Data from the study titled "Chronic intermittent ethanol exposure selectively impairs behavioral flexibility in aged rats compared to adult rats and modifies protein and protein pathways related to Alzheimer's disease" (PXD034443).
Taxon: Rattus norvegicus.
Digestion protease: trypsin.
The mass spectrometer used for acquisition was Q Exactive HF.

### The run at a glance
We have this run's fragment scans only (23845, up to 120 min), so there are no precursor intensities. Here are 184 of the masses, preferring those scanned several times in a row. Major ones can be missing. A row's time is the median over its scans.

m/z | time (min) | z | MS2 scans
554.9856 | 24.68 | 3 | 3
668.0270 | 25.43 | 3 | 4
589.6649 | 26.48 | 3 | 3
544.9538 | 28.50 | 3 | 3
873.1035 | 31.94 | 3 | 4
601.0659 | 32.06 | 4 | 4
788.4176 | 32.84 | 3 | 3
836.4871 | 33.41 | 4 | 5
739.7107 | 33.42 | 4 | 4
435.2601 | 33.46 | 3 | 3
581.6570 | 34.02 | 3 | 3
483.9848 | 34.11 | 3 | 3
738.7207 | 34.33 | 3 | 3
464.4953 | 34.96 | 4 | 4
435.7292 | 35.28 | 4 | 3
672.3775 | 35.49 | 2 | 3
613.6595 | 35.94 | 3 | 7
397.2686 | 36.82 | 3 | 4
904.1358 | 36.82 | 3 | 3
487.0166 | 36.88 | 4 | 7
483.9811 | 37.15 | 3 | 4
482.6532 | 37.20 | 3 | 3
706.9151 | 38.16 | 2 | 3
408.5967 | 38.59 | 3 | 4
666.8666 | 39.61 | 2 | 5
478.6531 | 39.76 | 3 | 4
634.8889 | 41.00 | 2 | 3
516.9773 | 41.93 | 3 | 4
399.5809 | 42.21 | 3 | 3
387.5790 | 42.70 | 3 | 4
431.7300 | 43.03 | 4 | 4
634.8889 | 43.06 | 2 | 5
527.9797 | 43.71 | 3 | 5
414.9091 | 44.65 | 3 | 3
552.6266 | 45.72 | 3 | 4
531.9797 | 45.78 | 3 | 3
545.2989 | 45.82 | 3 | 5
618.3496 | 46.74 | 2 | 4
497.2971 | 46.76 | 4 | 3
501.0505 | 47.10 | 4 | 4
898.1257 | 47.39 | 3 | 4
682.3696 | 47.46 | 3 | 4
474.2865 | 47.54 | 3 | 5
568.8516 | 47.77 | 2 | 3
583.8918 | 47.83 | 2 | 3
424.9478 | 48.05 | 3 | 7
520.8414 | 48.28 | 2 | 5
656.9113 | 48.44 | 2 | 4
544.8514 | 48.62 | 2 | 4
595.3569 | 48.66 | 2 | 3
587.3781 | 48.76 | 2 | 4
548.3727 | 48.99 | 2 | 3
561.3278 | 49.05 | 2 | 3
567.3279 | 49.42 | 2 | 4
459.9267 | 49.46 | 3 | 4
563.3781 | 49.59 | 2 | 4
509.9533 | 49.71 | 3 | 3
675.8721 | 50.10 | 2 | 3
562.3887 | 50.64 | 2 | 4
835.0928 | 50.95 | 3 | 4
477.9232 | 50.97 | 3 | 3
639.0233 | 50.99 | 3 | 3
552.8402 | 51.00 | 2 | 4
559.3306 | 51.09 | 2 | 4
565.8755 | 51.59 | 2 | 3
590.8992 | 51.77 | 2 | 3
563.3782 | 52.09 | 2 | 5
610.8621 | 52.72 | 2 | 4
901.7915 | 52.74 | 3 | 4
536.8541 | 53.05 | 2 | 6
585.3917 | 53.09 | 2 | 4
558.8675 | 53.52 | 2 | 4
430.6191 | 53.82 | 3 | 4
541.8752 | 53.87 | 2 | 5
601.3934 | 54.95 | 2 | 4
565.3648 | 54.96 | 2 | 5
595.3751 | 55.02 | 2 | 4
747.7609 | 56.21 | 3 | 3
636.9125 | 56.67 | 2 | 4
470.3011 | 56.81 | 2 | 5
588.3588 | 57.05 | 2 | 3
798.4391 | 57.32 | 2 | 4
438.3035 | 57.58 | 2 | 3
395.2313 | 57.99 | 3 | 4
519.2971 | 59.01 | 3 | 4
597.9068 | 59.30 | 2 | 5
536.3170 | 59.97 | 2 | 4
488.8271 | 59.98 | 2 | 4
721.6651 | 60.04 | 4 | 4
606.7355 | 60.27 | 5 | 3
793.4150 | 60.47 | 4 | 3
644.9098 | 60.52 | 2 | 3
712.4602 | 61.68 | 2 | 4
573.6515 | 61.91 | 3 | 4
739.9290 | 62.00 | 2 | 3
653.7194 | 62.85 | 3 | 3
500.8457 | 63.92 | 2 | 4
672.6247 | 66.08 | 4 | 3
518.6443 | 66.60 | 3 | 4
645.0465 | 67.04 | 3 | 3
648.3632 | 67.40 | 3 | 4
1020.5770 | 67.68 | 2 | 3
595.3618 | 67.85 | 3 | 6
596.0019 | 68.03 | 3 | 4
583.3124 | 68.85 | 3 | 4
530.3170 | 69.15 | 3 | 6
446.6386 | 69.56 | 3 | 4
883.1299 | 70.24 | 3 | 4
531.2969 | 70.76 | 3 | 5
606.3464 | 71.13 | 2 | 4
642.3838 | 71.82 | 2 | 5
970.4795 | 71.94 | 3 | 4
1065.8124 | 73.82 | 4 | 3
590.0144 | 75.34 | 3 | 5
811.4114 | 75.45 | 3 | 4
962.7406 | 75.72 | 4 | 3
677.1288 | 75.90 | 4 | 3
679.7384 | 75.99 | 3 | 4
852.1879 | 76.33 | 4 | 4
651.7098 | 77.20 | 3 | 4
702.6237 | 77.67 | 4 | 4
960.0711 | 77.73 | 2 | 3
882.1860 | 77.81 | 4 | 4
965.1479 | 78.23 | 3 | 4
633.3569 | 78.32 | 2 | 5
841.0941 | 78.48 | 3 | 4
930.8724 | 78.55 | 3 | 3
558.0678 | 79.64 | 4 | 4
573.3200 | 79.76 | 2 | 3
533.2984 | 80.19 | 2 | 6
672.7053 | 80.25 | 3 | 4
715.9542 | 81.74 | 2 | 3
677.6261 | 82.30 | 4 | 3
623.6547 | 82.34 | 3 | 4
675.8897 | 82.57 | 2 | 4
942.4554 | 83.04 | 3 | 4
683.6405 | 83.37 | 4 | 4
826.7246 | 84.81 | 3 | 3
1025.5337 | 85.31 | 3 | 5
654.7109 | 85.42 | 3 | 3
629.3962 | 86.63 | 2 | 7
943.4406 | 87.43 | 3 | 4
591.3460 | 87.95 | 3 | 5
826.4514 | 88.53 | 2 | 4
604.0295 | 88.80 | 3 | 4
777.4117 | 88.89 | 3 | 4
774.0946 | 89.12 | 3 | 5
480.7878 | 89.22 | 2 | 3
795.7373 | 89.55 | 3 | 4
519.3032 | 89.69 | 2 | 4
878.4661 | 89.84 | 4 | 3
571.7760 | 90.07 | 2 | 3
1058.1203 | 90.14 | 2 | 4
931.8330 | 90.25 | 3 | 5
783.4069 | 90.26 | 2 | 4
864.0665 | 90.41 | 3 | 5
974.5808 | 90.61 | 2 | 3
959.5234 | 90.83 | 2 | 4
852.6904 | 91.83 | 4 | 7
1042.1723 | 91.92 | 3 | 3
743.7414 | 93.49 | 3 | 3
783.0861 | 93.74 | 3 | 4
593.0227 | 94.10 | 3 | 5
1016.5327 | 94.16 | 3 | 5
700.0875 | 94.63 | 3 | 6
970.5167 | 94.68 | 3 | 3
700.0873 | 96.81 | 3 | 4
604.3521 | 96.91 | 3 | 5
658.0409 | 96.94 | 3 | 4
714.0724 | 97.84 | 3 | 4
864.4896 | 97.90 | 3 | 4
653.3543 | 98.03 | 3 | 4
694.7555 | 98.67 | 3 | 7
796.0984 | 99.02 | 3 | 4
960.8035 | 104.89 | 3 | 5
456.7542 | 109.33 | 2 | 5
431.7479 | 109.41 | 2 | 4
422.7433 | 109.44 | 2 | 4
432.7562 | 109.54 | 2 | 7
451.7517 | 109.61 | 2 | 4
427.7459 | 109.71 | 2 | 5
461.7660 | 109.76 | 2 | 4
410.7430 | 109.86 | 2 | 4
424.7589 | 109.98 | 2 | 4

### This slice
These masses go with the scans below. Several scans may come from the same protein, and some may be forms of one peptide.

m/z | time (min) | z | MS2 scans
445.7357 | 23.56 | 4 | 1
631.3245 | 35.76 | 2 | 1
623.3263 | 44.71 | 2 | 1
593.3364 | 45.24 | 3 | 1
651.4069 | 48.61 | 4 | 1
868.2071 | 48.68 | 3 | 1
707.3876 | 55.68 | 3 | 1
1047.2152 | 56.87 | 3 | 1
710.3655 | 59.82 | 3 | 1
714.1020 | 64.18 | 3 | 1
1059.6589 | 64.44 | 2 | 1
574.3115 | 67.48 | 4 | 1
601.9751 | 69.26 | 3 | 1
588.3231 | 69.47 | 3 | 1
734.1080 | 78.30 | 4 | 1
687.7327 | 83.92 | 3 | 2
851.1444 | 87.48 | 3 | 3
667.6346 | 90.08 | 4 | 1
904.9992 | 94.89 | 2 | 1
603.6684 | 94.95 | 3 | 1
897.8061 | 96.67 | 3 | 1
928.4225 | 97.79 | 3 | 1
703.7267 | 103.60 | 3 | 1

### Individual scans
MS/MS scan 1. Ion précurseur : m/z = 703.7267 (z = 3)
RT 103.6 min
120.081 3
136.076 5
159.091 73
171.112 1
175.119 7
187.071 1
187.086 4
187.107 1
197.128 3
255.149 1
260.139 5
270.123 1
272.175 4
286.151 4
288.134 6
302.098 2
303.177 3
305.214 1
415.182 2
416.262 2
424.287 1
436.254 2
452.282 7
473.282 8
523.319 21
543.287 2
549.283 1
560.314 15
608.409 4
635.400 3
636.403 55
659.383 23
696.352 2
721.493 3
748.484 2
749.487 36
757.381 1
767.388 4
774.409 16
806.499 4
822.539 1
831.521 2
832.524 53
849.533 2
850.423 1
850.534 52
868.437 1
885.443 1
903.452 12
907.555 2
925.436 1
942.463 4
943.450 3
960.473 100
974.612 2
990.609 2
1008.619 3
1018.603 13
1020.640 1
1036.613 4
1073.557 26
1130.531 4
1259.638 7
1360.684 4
Peak identities:
120.081 → imm(F)
159.091 → imm(W)
171.112 → int. IG
175.119 → y1
187.071 → int. GE
187.107 → int. VS
260.139 → int. TW-CO
270.123 → int. TW-H2O
286.151 → y2-NH3
288.134 → int. TW
302.098 → int. GED
303.177 → y2
305.214 → whole tag
415.182 → int. IGED
416.262 → y3
424.287 → a1
452.282 → b1
473.282 → y4
523.319 → b2
543.287 → y5-NH3
560.314 → y5
608.409 → a3
636.403 → b3
659.383 → y6
721.493 → a4
749.487 → b4
757.381 → y7-NH3
774.409 → y7
822.539 → a5
832.524 → b5-H2O
850.534 → b5
885.443 → y8-H2O
903.452 → y8
942.463 → y9-H2O
943.450 → y9-NH3
960.473 → y9
1008.619 → a6
1018.603 → b6-H2O
1036.613 → b6
1073.557 → y10
1259.638 → y11
1360.684 → y12
Top candidate: [TMTpro]-FALITWIGEDVSGLQR
Match confidence: confident, 99%
Source protein: Coactosin-like protein (Cotl1, B0BNA5)

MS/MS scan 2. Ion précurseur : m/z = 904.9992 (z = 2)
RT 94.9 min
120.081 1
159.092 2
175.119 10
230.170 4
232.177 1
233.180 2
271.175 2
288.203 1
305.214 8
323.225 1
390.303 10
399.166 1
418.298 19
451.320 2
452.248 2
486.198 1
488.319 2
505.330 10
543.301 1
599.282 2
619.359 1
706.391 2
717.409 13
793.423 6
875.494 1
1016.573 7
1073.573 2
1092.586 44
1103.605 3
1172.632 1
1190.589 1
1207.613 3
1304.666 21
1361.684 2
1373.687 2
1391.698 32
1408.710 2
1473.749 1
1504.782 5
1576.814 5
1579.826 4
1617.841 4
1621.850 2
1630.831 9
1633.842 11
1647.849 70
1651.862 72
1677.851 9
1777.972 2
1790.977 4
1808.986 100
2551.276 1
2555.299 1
Peak identities:
159.092 → imm(W)
175.119 → y1
271.175 → y2-NH3
288.203 → y2
305.214 → whole tag
390.303 → a1
399.166 → int. PDW
418.298 → b1
486.198 → int. SPDW
488.319 → y4
505.330 → b2
599.282 → int. PDWIS
619.359 → y5
706.391 → y6
717.409 → b4
793.423 → y7
1016.573 → b6
1092.586 → y9
1103.605 → b7
1172.632 → b8-H2O
1190.589 → y10-NH3
1207.613 → y10
1304.666 → y11
1373.687 → y12-H2O
1391.698 → y12
1408.710 → b10
1808.986 → precursor
Top candidate: [TMTpro]-ISPDWISSMSIIR
Match confidence: confident, 99%
Source protein: WD repeat-containing protein 7 (Wdr7, Q9ERH3)

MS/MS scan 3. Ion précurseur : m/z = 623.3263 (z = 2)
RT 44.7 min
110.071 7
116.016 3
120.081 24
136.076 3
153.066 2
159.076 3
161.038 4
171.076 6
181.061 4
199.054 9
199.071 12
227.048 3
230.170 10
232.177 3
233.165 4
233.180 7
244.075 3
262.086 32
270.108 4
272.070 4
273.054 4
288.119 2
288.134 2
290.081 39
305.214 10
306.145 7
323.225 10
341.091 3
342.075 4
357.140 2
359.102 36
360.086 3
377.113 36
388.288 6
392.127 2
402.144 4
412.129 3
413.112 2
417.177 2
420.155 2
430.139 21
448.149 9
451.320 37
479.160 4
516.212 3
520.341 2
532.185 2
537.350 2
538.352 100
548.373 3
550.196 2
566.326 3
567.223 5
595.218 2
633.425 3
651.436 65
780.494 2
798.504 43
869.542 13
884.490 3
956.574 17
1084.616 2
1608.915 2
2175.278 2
Peak identities: no assignments
Top candidate: no reliable match

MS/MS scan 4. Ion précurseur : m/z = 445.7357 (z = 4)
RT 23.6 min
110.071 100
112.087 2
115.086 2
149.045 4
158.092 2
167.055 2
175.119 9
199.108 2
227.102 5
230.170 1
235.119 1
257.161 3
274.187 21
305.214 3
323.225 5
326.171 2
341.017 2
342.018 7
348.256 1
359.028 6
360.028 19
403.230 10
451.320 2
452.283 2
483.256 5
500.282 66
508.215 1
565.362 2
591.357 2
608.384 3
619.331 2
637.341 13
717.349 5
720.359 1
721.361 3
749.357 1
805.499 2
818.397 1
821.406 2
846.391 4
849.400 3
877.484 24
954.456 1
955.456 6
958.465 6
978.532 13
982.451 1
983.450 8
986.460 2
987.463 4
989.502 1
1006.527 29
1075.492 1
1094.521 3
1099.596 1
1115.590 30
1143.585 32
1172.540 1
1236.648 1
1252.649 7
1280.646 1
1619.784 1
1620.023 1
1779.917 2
Peak identities:
110.071 → imm(H)
112.087 → imm(R-NH3)
158.092 → y1-NH3
175.119 → y1
199.108 → int. PE-CO
227.102 → int. PE
235.119 → int. HP
257.161 → y2-NH3
274.187 → y2
305.214 → whole tag
326.171 → int. PEV
403.230 → y3
452.283 → b1
483.256 → y4-NH3
500.282 → y4
591.357 → b2-NH3
608.384 → b2
619.331 → y5-H2O
637.341 → y5
877.484 → b5
978.532 → a6
989.502 → b6-NH3
1006.527 → b6
1075.492 → y9
1115.590 → a7
1143.585 → b7
1172.540 → y10
1252.649 → a8
1280.646 → b8
1779.917 → precursor
Top candidate: [TMTpro]-FRPGDEHHPEVR
Match confidence: confident, 99%
Source protein: Phospholysine phosphohistidine inorganic pyrophosphate phosphatase (Lhpp, Q5I0D5)

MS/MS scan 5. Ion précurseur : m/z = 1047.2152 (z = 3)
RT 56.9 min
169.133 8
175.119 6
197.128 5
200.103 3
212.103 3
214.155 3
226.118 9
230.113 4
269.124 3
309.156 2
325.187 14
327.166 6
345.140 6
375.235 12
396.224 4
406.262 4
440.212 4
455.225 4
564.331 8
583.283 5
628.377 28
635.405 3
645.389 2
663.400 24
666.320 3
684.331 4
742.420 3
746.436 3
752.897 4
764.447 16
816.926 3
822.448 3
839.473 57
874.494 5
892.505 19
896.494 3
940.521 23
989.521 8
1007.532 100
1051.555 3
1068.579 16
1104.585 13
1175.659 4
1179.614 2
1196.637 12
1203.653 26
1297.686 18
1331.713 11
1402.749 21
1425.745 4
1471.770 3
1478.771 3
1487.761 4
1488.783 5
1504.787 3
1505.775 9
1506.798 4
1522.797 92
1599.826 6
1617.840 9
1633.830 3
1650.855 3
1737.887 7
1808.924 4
Peak identities:
169.133 → int. PV-CO
175.119 → y1
197.128 → int. PV
200.103 → int. QA
212.103 → int. PN
226.118 → int. QP
230.113 → int. TQ
269.124 → int. NPG
309.156 → int. PNP
325.187 → int. PVQ
327.166 → int. PQT
345.140 → int. TQD
375.235 → y3
396.224 → int. PVQA
406.262 → b1
440.212 → int. QDPV
455.225 → int. QPQT
564.331 → b3
583.283 → int. PQTQQ
628.377 → y6
635.405 → a4
645.389 → b4-H2O
663.400 → b4
684.331 → int. PQTQQT
742.420 → y7
746.436 → b5-H2O
752.897 → y14-H2O++
764.447 → b5
816.926 → y15-H2O++
822.448 → y8-NH3
839.473 → y8
874.494 → b6-H2O
892.505 → b6
940.521 → y9
989.521 → b7-H2O
1007.532 → b7
1051.555 → y10-NH3
1068.579 → y10
1104.585 → b8
1175.659 → a9
1179.614 → y11-NH3
1196.637 → y11
1203.653 → b9
1297.686 → y12
1331.713 → b10
1402.749 → b11
1425.745 → y13
1471.770 → b12-H2O
1504.787 → y14-H2O
1505.775 → y14-NH3
1522.797 → y14
1599.826 → b13-H2O
1617.840 → b13
1633.830 → y15-NH3
1650.855 → y15
1737.887 → y16
1808.924 → y17
Top candidate: [TMTpro]-TGTVTQDPVQASQPQTQQTPNPGVSLR
Match confidence: confident, 99%
Source protein: Katanin p80 WD40 repeat-containing subunit B1 (Katnb1, A0A0G2JX20)

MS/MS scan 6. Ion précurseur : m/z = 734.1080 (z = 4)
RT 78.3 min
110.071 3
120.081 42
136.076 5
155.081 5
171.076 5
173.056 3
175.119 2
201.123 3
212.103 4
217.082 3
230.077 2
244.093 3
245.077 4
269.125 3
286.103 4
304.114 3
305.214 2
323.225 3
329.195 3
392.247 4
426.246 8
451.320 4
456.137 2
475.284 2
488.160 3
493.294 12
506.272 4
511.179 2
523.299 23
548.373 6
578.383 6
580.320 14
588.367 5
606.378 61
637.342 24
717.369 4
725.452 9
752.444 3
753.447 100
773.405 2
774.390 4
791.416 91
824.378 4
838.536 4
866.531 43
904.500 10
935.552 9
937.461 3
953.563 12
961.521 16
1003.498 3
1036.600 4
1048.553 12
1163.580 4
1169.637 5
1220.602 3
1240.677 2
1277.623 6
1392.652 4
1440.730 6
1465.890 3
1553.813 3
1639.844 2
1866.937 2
Peak identities:
120.081 → imm(F)
155.081 → int. GP
173.056 → int. GD
175.119 → y1
201.123 → int. LS
212.103 → int. GPG
217.082 → int. TD
230.077 → int. DGG
244.093 → int. DAG
245.077 → int. DE
269.125 → int. GPGG
286.103 → int. STD-H2O
304.114 → int. STD
305.214 → whole tag
329.195 → y3
392.247 → b1
426.246 → y4
475.284 → b2-H2O
493.294 → b2
506.272 → y5-NH3
523.299 → y5
578.383 → a3
580.320 → y6
588.367 → b3-H2O
606.378 → b3
637.342 → y7
717.369 → y8-NH3
725.452 → a4
753.447 → b4
774.390 → y9-NH3
791.416 → y9
838.536 → a5
866.531 → b5
904.500 → y10
935.552 → b6-H2O
953.563 → b6
961.521 → y11
1036.600 → b7-H2O
1048.553 → y12
1163.580 → y13
1169.637 → b8
1220.602 → y14
1240.677 → b9
1277.623 → y15
1392.652 → y16
Top candidate: [TMTpro]-STLFLSTDAGDEDGGDSGLGPGGPPGPR
Match confidence: confident, 99%
Source protein: SH3 and multiple ankyrin repeat domains protein 1 (Shank1, Q9WV48)

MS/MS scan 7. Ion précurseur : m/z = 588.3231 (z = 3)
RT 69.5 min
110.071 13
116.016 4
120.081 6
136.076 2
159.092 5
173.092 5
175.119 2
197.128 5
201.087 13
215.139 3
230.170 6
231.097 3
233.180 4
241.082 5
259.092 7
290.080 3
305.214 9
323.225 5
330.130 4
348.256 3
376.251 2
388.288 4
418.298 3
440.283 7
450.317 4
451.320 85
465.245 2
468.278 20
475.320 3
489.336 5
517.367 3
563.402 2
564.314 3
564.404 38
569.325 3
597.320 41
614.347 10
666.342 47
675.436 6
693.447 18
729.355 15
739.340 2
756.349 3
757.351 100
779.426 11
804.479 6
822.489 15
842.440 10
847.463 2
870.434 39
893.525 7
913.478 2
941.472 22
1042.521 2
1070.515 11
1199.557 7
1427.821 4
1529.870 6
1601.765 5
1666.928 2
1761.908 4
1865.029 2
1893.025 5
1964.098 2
Peak identities:
136.076 → imm(Y)
173.092 → int. AE-CO
201.087 → int. AE
231.097 → int. EE-CO
241.082 → int. EE-H2O
259.092 → int. EE
290.080 → int. EC[Carbamidomethyl]
305.214 → whole tag
330.130 → int. AEE
440.283 → a1
451.320 → y1
468.278 → b1
564.404 → y2
569.325 → a2
597.320 → b2
675.436 → y3-H2O
693.447 → y3
729.355 → a3
739.340 → b3-H2O
757.351 → b3
804.479 → y4-H2O
822.489 → y4
842.440 → a4
870.434 → b4
893.525 → y5
913.478 → a5
941.472 → b5
1042.521 → a6
1070.515 → b6
1199.557 → b7
Top candidate: [TMTpro]-YEC[Carbamidomethyl]LAEEIK[TMTpro]
Match confidence: confident, 99%
Source protein: DnaJ heat shock protein family (Hsp40) member C13 (Dnajc13, A0A8I6AFJ7)

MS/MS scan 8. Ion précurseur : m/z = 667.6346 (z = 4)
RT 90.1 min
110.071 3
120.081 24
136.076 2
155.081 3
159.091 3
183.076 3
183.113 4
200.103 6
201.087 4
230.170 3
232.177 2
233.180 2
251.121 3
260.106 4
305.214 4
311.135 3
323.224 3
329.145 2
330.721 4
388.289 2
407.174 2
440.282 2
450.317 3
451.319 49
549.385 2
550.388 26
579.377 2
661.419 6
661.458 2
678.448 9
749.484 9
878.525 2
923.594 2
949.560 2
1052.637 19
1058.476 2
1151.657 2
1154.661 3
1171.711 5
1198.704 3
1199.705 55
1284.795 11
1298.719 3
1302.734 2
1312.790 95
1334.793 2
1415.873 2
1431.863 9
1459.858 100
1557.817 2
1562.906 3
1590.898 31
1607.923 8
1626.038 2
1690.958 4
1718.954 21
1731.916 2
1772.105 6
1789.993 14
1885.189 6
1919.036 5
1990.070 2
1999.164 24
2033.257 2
Peak identities:
120.081 → imm(F)
159.091 → imm(W)
183.076 → int. AE-H2O
200.103 → int. QA
201.087 → int. AE
260.106 → int. MQ
305.214 → whole tag
311.135 → int. QAE-H2O
329.145 → int. QAE
407.174 → int. FMQ
451.319 → y1
550.388 → y2
661.419 → y3-NH3
678.448 → y3
749.484 → y4
878.525 → y5
923.594 → b2
949.560 → y6
1052.637 → b3
1171.711 → a4
1199.705 → b4
1284.795 → a5
1312.790 → b5
1431.863 → a6
1459.858 → b6
1562.906 → a7
1590.898 → b7
1690.958 → a8
1718.954 → b8
1789.993 → b9
1919.036 → b10
1990.070 → b11
Top candidate: [TMTpro]-K[TMTpro]WEFIFMQAEAQVK[TMTpro]
Match confidence: confident, 99%
Source protein: Regulator of G-protein signaling 6 (Rgs6, A0A8I6G3X7)

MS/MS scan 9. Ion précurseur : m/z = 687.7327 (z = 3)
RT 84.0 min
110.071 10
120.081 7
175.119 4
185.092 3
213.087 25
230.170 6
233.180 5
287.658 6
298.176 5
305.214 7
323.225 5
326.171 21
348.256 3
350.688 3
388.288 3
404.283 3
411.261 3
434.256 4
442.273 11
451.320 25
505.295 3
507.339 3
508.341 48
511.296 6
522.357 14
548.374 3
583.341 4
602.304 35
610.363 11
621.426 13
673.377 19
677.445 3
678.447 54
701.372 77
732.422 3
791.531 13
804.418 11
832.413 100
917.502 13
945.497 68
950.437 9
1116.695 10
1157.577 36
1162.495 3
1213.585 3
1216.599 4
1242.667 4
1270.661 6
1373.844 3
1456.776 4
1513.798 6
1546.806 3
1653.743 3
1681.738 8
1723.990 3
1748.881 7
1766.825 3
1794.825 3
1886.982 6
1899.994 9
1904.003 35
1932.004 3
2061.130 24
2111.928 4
Peak identities:
110.071 → imm(H)
185.092 → int. PD-CO
213.087 → int. PD
305.214 → whole tag
326.171 → int. LPD
442.273 → b1
451.320 → y1
508.341 → y2
602.304 → b2
621.426 → y3
673.377 → a3
678.447 → y4
701.372 → b3
791.531 → y5
804.418 → a4
832.413 → b4
917.502 → a5
945.497 → b5
1116.695 → y8
1157.577 → b7
1242.667 → a8
1270.661 → b8
Top candidate: [TMTpro]-HC[Carbamidomethyl]VMLPDLLGLGK[TMTpro]
Match confidence: confident, 99%
Source protein: WD repeat-containing protein 7 (Wdr7, Q9ERH3)

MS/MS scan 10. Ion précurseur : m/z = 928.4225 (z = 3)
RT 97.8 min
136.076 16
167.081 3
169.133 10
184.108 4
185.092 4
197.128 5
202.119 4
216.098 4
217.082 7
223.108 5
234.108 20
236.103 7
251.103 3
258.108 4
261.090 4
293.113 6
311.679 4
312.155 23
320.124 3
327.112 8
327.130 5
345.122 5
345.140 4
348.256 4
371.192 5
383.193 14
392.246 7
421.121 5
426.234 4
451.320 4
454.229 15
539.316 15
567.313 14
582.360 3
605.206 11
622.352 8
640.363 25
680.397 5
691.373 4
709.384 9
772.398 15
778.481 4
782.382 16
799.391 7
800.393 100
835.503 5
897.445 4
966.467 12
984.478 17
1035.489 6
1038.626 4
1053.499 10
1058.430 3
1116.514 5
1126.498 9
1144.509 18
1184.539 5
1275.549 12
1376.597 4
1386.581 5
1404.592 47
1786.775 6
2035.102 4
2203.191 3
Peak identities:
136.076 → imm(Y)
167.081 → int. PS-H2O
169.133 → int. PV-CO
185.092 → int. PS
197.128 → int. PV
216.098 → y2-H2O
217.082 → y2-NH3
223.108 → int. SY-CO
234.108 → y2
251.103 → int. SY
258.108 → int. DAA
261.090 → int. ME
293.113 → int. YE
312.155 → int. PVD
327.112 → int. C[Carbamidomethyl]PS-H2O
345.122 → int. C[Carbamidomethyl]PS
345.140 → y3-H2O
371.192 → int. DAAL
383.193 → int. PVDA
392.246 → b1
421.121 → int. C[Carbamidomethyl]ME
454.229 → int. PVDAA
539.316 → b2
567.313 → int. PVDAAL
605.206 → int. PSC[Carbamidomethyl]ME
622.352 → b3-H2O
640.363 → b3
772.398 → a4
782.382 → b4-H2O
800.393 → b4
897.445 → b5
966.467 → b6-H2O
984.478 → b6
1116.514 → a7
1126.498 → b7-H2O
1144.509 → b7
1275.549 → b8
1376.597 → a9
1386.581 → b9-H2O
1404.592 → b9
1786.775 → b13
Top candidate: [TMTpro]-SFTC[Carbamidomethyl]PSC[Carbamidomethyl]MEPVDAALLSSYETN
Match confidence: confident, 99%
Source protein: RING finger protein 11 (Rnf11, A6JYZ1)

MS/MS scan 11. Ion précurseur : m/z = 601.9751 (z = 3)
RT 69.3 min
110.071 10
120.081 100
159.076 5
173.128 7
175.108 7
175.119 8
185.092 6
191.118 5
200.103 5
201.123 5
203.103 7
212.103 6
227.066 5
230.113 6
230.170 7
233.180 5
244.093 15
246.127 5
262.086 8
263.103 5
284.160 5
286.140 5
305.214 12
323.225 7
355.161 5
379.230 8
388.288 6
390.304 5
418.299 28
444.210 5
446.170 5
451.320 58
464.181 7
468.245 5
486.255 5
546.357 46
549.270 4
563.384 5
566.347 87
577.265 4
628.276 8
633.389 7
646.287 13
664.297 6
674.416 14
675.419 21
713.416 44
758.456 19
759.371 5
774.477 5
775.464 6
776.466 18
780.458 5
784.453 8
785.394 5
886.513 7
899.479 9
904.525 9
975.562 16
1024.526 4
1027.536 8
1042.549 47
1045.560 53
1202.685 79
Peak identities:
120.081 → imm(F)
175.108 → a2
185.092 → b2-H2O
203.103 → b2
286.140 → b3-H2O
305.214 → whole tag
444.210 → int. SLQD
446.170 → b4-H2O
451.320 → y1
464.181 → b4
549.270 → a5
566.347 → y2
577.265 → b5
646.287 → b6-H2O
664.297 → b6
713.416 → y3
759.371 → b7-H2O
784.453 → y4
899.479 → y5
1027.536 → y6
Top candidate: TTTC[Carbamidomethyl]ISLQDAFDK[TMTpro]
Match confidence: confident, 99%
Source protein: WD repeat-containing protein 7 (Wdr7, Q9ERH3)

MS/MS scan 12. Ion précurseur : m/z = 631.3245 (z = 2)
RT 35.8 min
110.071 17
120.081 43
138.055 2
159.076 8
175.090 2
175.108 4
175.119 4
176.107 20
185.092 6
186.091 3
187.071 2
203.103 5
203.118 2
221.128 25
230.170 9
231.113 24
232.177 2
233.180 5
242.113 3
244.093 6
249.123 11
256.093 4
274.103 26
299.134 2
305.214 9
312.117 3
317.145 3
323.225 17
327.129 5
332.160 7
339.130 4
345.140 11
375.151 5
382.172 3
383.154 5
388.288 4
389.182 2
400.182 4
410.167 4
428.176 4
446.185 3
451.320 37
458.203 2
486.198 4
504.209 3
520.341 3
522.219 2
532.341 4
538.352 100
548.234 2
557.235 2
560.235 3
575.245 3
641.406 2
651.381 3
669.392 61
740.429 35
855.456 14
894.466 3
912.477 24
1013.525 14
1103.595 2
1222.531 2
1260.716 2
Peak identities:
120.081 → imm(F)
159.076 → int. TG
175.108 → int. TT-CO
185.092 → int. TT-H2O
187.071 → int. DA
203.103 → int. TT
221.128 → a2
231.113 → b2-H2O
244.093 → int. GDA
249.123 → b2
256.093 → int. TGD-H2O
274.103 → int. TGD
305.214 → whole tag
332.160 → b3-H2O
345.140 → int. TGDA
375.151 → int. TTGD
389.182 → b4-H2O
451.320 → y1
504.209 → b5-H2O
520.341 → y2-H2O
522.219 → b5
538.352 → y2
575.245 → b6-H2O
651.381 → y3-H2O
669.392 → y3
740.429 → y4
855.456 → y5
894.466 → y6-H2O
912.477 → y6
1013.525 → y7
Top candidate: FTTGDAMSK[TMTpro]
Match confidence: confident, 99%
Source protein: Coactosin-like protein (Cotl1, B0BNA5)

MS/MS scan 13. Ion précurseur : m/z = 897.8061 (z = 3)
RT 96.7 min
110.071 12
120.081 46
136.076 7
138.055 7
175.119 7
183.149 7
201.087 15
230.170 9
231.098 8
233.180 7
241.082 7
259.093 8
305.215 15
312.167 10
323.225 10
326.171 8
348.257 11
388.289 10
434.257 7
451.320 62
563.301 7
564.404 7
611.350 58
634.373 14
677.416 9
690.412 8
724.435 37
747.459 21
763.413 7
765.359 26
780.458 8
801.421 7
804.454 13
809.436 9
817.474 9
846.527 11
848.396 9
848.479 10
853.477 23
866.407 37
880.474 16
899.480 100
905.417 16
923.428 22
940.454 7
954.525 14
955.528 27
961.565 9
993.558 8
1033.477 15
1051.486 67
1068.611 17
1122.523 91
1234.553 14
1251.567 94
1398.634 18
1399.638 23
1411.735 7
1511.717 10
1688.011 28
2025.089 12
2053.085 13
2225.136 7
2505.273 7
Peak identities:
120.081 → imm(F)
201.087 → int. AE
231.098 → int. TE
305.215 → whole tag
434.257 → b1
451.320 → y1
563.301 → b2
611.350 → y2
724.435 → y3
765.359 → b4
848.396 → b5-H2O
853.477 → y4
866.407 → b5
905.417 → b6-H2O
923.428 → b6
954.525 → y5
1033.477 → b7-H2O
1051.486 → b7
1122.523 → b8
1251.567 → b9
1398.634 → b10
1399.638 → b10 13C
1511.717 → b11
Top candidate: [TMTpro]-EESDTGQAEFLLLTELC[Carbamidomethyl]K[TMTpro]
Match confidence: confident, 99%
Source protein: Cyclin-G-associated kinase (Gak, P97874)

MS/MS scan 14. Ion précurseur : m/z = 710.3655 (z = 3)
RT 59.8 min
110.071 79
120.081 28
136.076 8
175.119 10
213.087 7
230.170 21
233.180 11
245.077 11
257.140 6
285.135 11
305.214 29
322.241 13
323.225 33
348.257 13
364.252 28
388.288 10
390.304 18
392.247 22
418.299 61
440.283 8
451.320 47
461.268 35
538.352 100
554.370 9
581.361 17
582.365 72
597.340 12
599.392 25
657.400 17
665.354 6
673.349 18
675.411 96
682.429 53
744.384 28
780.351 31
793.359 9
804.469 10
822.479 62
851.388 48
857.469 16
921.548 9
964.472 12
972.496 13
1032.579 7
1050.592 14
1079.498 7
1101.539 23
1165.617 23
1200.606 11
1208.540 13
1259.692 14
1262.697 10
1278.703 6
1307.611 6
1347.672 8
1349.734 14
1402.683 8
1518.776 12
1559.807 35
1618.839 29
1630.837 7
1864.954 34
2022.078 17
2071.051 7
Peak identities:
110.071 → imm(H)
120.081 → imm(F)
245.077 → int. DE
257.140 → int. FH-CO
285.135 → int. FH
305.214 → whole tag
364.252 → a1
392.247 → b1
451.320 → y1
538.352 → y2
657.400 → y3-H2O
675.411 → y3
780.351 → b4
804.469 → y4-H2O
822.479 → y4
851.388 → b5
921.548 → y5
964.472 → b6
1032.579 → y6-H2O
1050.592 → y6
1079.498 → b7
1165.617 → y7
1208.540 → b8
1278.703 → y8
1307.611 → b9
1349.734 → y9
1559.807 → y11-H2O
Top candidate: [TMTpro]-SC[Carbamidomethyl]P[Oxidation]DAIDEVFHSK[TMTpro]
Match confidence: leaning, 75%
Source protein: CD9 antigen (Cd9, P40241), if the peptide is right

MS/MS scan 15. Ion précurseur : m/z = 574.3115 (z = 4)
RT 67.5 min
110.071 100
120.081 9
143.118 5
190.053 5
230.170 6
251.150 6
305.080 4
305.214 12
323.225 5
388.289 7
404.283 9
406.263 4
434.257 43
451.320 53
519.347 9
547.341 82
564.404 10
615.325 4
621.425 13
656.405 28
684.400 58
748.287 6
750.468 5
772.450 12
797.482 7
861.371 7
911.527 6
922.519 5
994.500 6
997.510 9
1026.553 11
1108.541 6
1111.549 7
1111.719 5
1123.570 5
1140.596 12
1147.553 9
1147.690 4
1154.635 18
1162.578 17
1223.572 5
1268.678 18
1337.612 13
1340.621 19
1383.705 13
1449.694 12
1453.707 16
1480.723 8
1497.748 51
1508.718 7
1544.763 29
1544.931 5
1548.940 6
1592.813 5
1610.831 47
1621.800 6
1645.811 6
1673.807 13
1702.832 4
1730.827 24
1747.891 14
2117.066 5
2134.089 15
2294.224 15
Peak identities:
110.071 → imm(H)
251.150 → int. LH
305.214 → whole tag
406.263 → a1
434.257 → b1
451.320 → y1
519.347 → a2
547.341 → b2
564.404 → y2
621.425 → y3
656.405 → a3
684.400 → b3
750.468 → y4
797.482 → b4
911.527 → b5
1026.553 → b6
1123.570 → b7-NH3
1140.596 → b7
1154.635 → y8
1268.678 → y9
1383.705 → y10
1480.723 → y11-NH3
1497.748 → y11
1544.763 → b11
1592.813 → y12-H2O
1610.831 → y12
1645.811 → a12
1673.807 → b12
1702.832 → a13
1730.827 → b13
1747.891 → y13
2294.224 → precursor
Top candidate: [TMTpro]-ELHLNDNPLGDEGLK[TMTpro] and a sodium ion in place of a proton (+21.982 Da), position not fixed by the fragments
Match confidence: fairly confident, 90%
Source protein: Ribonuclease inhibitor (Rnh1, P29315)

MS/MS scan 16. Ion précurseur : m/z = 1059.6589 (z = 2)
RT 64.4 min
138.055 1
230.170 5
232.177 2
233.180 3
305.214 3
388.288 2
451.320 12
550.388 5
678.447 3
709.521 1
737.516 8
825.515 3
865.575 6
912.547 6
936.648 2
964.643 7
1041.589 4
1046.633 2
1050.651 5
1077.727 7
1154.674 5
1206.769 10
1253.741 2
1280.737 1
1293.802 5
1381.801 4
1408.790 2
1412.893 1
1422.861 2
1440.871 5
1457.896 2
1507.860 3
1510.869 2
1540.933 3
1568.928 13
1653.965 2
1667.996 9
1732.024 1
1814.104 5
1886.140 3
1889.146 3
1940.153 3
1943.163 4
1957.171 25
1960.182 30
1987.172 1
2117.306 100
Peak identities:
305.214 → whole tag
451.320 → y1
550.388 → y2
678.447 → y3
709.521 → a1
737.516 → b1
825.515 → y4
865.575 → b2
912.547 → y5
936.648 → a3
964.643 → b3
1041.589 → y6
1050.651 → precursor-H2O++
1077.727 → b4
1154.674 → y7
1206.769 → b5
1253.741 → y8
1293.802 → b6
1381.801 → y9
1422.861 → b7-H2O
1440.871 → b7
1540.933 → a8
1568.928 → b8
1667.996 → b9
Top candidate: [TMTpro]-K[TMTpro]QVLESFQVK[TMTpro]
Match confidence: confident, 99%
Source protein: CD9 antigen (Cd9, P40241)

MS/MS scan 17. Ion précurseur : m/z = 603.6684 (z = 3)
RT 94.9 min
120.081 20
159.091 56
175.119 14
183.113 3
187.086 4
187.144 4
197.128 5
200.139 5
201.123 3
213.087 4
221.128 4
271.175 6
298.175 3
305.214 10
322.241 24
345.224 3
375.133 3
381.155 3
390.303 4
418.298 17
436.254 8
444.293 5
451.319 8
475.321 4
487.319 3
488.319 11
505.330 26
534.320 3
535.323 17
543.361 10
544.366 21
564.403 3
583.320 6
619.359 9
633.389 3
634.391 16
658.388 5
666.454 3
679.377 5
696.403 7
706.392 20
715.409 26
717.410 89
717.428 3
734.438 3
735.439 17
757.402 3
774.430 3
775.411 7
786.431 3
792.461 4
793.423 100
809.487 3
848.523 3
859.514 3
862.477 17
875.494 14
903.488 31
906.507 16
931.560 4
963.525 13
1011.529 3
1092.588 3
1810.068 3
The same neutral mass as scan 2, in a different charge state and at about the same time. The peaks in common include that scan's b2, b4, y1, y4, y5, y6, y7 and y9.
Peak identities:
159.091 → imm(W)
175.119 → y1
183.113 → int. IS-H2O
201.123 → int. IS
213.087 → int. PD
271.175 → y2-NH3
305.214 → whole tag
390.303 → a1
418.298 → b1
487.319 → b2-H2O
488.319 → y4
505.330 → b2
619.359 → y5
706.392 → y6
717.410 → b4
775.411 → y7-H2O
793.423 → y7
875.494 → a5
903.488 → b5
906.507 → y8
1092.588 → y9
Top candidate: [TMTpro]-ISPDWISSMSIIR
Match confidence: confident, 99%
Source protein: WD repeat-containing protein 7 (Wdr7, Q9ERH3)

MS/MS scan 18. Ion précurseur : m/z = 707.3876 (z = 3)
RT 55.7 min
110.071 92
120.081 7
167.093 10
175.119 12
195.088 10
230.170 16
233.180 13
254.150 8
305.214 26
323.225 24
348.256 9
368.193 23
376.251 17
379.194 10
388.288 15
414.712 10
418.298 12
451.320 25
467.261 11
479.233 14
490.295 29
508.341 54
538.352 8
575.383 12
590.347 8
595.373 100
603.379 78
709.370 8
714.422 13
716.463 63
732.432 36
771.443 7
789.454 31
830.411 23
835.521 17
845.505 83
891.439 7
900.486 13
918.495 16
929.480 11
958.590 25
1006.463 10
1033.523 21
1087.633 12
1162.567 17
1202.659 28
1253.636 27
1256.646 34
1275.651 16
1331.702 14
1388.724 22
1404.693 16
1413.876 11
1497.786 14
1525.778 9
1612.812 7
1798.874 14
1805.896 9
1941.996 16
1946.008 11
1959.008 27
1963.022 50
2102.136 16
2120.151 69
Peak identities:
110.071 → imm(H)
167.093 → int. GH-CO
195.088 → int. GH
305.214 → whole tag
348.256 → a1
376.251 → b1
451.320 → y1
490.295 → b2
508.341 → y2
575.383 → a3
595.373 → y3
603.379 → b3
714.422 → y4-H2O
716.463 → b4
732.432 → y4
771.443 → y5-H2O
789.454 → y5
845.505 → b5
900.486 → y6-H2O
918.495 → y6
958.590 → b6
1033.523 → y7
1087.633 → b7
1162.567 → y8
1202.659 → b8
1275.651 → y9
1331.702 → b9
1388.724 → b10
1404.693 → y10
1497.786 → a11
1525.778 → b11
1612.812 → b12
2120.151 → precursor
Top candidate: [TMTpro]-ANLIELEDEGHSGK[TMTpro]
Match confidence: confident, 99%
Source protein: Kinase D-interacting substrate of 220 kDa (Kidins220, Q9EQG6)

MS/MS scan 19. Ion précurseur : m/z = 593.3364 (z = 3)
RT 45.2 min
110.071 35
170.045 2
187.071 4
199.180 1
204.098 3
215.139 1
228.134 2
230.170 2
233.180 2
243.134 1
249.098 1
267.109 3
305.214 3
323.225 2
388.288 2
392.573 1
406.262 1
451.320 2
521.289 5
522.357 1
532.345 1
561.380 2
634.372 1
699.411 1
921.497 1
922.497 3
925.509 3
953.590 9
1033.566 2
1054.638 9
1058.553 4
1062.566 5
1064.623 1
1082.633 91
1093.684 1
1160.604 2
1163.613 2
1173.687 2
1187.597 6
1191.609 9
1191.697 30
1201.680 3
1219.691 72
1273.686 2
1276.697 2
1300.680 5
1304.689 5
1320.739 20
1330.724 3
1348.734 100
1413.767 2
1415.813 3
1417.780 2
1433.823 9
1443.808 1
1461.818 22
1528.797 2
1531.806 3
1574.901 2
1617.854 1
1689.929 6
Peak identities:
110.071 → imm(H)
187.071 → y2-NH3
204.098 → y2
215.139 → int. EL-CO
228.134 → int. LN
243.134 → int. EL
249.098 → int. EH-H2O
267.109 → int. EH
305.214 → whole tag
406.262 → b1
521.289 → b2
699.411 → int. K[TMTpro]EH
953.590 → b3
1054.638 → a4
1064.623 → b4-H2O
1082.633 → b4
1191.697 → a5
1201.680 → b5-H2O
1219.691 → b5
1320.739 → a6
1330.724 → b6-H2O
1348.734 → b6
1433.823 → a7
1443.808 → b7-H2O
1461.818 → b7
1574.901 → b8
Top candidate: [TMTpro]-TDK[TMTpro]EHELLNA
Match confidence: confident, 99%
Source protein: Islet cell autoantigen 1 (Ica1, Q63054)

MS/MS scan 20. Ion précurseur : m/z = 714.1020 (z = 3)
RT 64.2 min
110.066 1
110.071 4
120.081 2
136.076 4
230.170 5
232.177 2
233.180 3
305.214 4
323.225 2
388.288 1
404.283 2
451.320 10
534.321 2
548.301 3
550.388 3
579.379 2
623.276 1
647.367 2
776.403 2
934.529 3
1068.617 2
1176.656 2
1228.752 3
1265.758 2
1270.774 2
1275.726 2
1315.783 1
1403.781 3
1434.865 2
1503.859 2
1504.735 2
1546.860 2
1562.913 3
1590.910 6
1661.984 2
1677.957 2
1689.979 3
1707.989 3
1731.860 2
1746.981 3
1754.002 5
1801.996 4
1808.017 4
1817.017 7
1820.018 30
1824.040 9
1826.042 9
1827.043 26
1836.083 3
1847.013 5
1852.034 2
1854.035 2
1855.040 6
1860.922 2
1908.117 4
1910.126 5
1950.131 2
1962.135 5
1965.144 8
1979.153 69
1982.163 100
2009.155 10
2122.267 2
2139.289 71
Peak identities:
120.081 → imm(F)
305.214 → whole tag
451.320 → y1
550.388 → y2
1176.656 → y7
1228.752 → b5
1275.726 → y8
1315.783 → b6
1403.781 → y9
1562.913 → a8
1590.910 → b8
1661.984 → a9
1689.979 → b9
Top candidate: [TMTpro]-K[TMTpro]QVLESFQVK[TMTpro] with a sodium ion in place of a proton (+21.982 Da); the site is not settled
Match confidence: tentative, 40%
Source protein: CD9 antigen (Cd9, P40241), if the peptide is right

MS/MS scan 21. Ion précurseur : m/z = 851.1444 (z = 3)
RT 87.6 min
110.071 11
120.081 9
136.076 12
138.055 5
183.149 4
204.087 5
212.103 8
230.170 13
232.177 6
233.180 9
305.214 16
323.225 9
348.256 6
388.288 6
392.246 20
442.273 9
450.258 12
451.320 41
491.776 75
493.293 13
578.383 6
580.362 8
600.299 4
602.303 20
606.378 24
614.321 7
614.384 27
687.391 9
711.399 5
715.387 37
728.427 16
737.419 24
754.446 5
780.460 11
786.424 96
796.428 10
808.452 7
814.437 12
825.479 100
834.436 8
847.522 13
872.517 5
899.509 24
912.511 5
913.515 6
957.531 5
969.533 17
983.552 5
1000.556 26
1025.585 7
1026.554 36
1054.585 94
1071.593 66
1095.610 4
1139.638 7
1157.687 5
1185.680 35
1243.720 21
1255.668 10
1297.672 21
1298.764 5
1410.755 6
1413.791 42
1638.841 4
Peak identities:
110.071 → imm(H)
136.076 → imm(Y)
212.103 → int. PN
305.214 → whole tag
442.273 → b1
450.258 → b5++
451.320 → y1
491.776 → b6-H2O++
602.303 → b2
614.384 → y2
687.391 → a3
711.399 → y3-NH3
715.387 → b3
728.427 → y3
786.424 → b4
808.452 → y4-NH3
825.479 → y4
899.509 → b5
912.511 → y5
969.533 → y6
1000.556 → b6
1026.554 → y7
1071.593 → b7
1139.638 → y8
Top candidate: [TMTpro]-HC[Carbamidomethyl]LALTALLDLGGSPNYK[TMTpro]
Match confidence: confident, 99%
Source protein: SH3 and multiple ankyrin repeat domains protein 1 (Shank1, Q9WV48)

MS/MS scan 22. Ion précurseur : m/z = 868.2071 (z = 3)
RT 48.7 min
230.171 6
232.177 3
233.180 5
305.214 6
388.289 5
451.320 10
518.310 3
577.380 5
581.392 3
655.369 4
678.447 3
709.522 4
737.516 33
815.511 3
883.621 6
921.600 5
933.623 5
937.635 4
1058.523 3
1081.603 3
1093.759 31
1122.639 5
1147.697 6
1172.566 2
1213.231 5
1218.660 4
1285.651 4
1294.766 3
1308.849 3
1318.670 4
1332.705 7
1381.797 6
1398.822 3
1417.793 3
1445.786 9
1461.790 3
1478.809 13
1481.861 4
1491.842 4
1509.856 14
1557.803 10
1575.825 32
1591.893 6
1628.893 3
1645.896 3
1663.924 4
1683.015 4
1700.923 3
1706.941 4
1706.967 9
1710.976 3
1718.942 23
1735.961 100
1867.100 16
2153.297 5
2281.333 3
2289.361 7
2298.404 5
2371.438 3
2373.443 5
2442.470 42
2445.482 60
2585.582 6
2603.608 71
Peak identities:
305.214 → whole tag
451.320 → y1
709.522 → a1
737.516 → b1
883.621 → y2
921.600 → b3
1093.759 → y4
1147.697 → b5
1294.766 → b6
1308.849 → y6
1381.797 → b7
1481.861 → a8
1491.842 → b8-H2O
1509.856 → b8
Top candidate: [TMTpro]-K[TMTpro]PSPEFSQPLK[TMTpro]K[TMTpro]
Match confidence: confident, 99%
Source protein: Thioredoxin-related transmembrane protein 1 (Tmx1, A0A8I6A1Z5)

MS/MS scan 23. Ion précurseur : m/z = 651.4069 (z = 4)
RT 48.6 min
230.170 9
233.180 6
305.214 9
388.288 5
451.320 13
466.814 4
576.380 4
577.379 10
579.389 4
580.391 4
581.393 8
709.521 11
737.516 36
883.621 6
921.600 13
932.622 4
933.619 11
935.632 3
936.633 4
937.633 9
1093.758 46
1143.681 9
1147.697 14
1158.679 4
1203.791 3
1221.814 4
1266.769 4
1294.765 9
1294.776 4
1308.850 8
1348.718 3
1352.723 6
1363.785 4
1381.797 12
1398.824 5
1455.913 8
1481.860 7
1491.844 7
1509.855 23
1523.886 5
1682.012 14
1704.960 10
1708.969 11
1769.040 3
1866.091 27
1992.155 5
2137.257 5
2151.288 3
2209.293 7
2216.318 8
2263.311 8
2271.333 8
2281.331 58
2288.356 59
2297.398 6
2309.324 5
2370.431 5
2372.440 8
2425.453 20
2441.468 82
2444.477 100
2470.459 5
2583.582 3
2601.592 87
Same neutral mass as scan 22, at another charge and at about the same time. The peaks in common include that scan's b5, b6, b7, b8, y1, y2, y4 and y6.
Peak identities:
305.214 → whole tag
451.320 → y1
709.521 → a1
737.516 → b1
883.621 → y2
921.600 → b3
1093.758 → y4
1147.697 → b5
1221.814 → y5
1266.769 → a6
1294.765 → b6
1308.850 → y6
1363.785 → b7-H2O
1381.797 → b7
1455.913 → y7
1481.860 → a8
1491.844 → b8-H2O
1509.855 → b8
1682.012 → y9
1769.040 → y10
1866.091 → y11
Top candidate: [TMTpro]-K[TMTpro]PSPEFSQPLK[TMTpro]K[TMTpro]
Match confidence: confident, 99%
Source protein: Thioredoxin-related transmembrane protein 1 (Tmx1, A0A8I6A1Z5)

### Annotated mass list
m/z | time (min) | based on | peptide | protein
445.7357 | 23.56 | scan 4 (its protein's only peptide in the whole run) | [TMTpro]-FRPGDEHHPEVR | Lhpp (rests on one peptide)
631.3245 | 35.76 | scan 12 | FTTGDAMSK[TMTpro] | Cotl1
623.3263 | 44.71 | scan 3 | not assigned | -
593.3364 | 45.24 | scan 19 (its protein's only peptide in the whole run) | [TMTpro]-TDK[TMTpro]EHELLNA | Ica1 (rests on one peptide)
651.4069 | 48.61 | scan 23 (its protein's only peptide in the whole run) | [TMTpro]-K[TMTpro]PSPEFSQPLK[TMTpro]K[TMTpro] | Tmx1 (rests on one peptide)
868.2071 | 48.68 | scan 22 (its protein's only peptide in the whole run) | [TMTpro]-K[TMTpro]PSPEFSQPLK[TMTpro]K[TMTpro] | Tmx1 (rests on one peptide)
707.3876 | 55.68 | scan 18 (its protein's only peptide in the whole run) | [TMTpro]-ANLIELEDEGHSGK[TMTpro] | Kidins220 (rests on one peptide)
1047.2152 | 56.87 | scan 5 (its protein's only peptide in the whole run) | [TMTpro]-TGTVTQDPVQASQPQTQQTPNPGVSLR | Katnb1 (rests on one peptide)
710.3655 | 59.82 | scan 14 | [TMTpro]-SC[Carbamidomethyl]P[Oxidation]DAIDEVFHSK[TMTpro] (uncertain) | Cd9, if the peptide is right
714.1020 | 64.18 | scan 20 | [TMTpro]-K[TMTpro]QVLESFQVK[TMTpro], carrying a sodium ion in place of a proton (+21.982 Da) at an undetermined site (only a guess) | Cd9, if the peptide is right
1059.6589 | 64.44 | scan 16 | [TMTpro]-K[TMTpro]QVLESFQVK[TMTpro] | Cd9
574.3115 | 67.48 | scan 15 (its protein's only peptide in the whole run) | [TMTpro]-ELHLNDNPLGDEGLK[TMTpro], carrying a sodium ion in place of a proton (+21.982 Da) at an undetermined site | Rnh1 (rests on one peptide)
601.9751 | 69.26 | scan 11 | TTTC[Carbamidomethyl]ISLQDAFDK[TMTpro] | Wdr7
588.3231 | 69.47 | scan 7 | [TMTpro]-YEC[Carbamidomethyl]LAEEIK[TMTpro] | Dnajc13
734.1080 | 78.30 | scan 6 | [TMTpro]-STLFLSTDAGDEDGGDSGLGPGGPPGPR | Shank1
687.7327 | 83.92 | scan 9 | [TMTpro]-HC[Carbamidomethyl]VMLPDLLGLGK[TMTpro] | Wdr7
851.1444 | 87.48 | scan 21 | [TMTpro]-HC[Carbamidomethyl]LALTALLDLGGSPNYK[TMTpro] | Shank1
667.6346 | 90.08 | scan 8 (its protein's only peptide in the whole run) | [TMTpro]-K[TMTpro]WEFIFMQAEAQVK[TMTpro] | Rgs6 (rests on one peptide)
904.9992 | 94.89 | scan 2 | [TMTpro]-ISPDWISSMSIIR | Wdr7
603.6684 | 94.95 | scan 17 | [TMTpro]-ISPDWISSMSIIR | Wdr7
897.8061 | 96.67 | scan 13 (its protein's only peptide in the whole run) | [TMTpro]-EESDTGQAEFLLLTELC[Carbamidomethyl]K[TMTpro] | Gak (rests on one peptide)
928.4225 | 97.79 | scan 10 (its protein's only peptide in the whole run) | [TMTpro]-SFTC[Carbamidomethyl]PSC[Carbamidomethyl]MEPVDAALLSSYETN | Rnf11 (rests on one peptide)
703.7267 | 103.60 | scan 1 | [TMTpro]-FALITWIGEDVSGLQR | Cotl1

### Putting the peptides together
- Scans 1 and 12: 2 peptides of Coactosin-like protein (Cotl1, B0BNA5). These scans cover residues 64-72 and 76-91 of its 142 residues.
- Scans 2, 9, 11 and 17: 3 peptides of WD repeat-containing protein 7 (Wdr7, Q9ERH3). These scans cover residues 156-168, 373-385 and 989-1001 of its 1488 residues.
- Scans 6 and 21: 2 peptides of SH3 and multiple ankyrin repeat domains protein 1 (Shank1, Q9WV48). These scans cover residues 259-276 and 1258-1285 of its 2167 residues.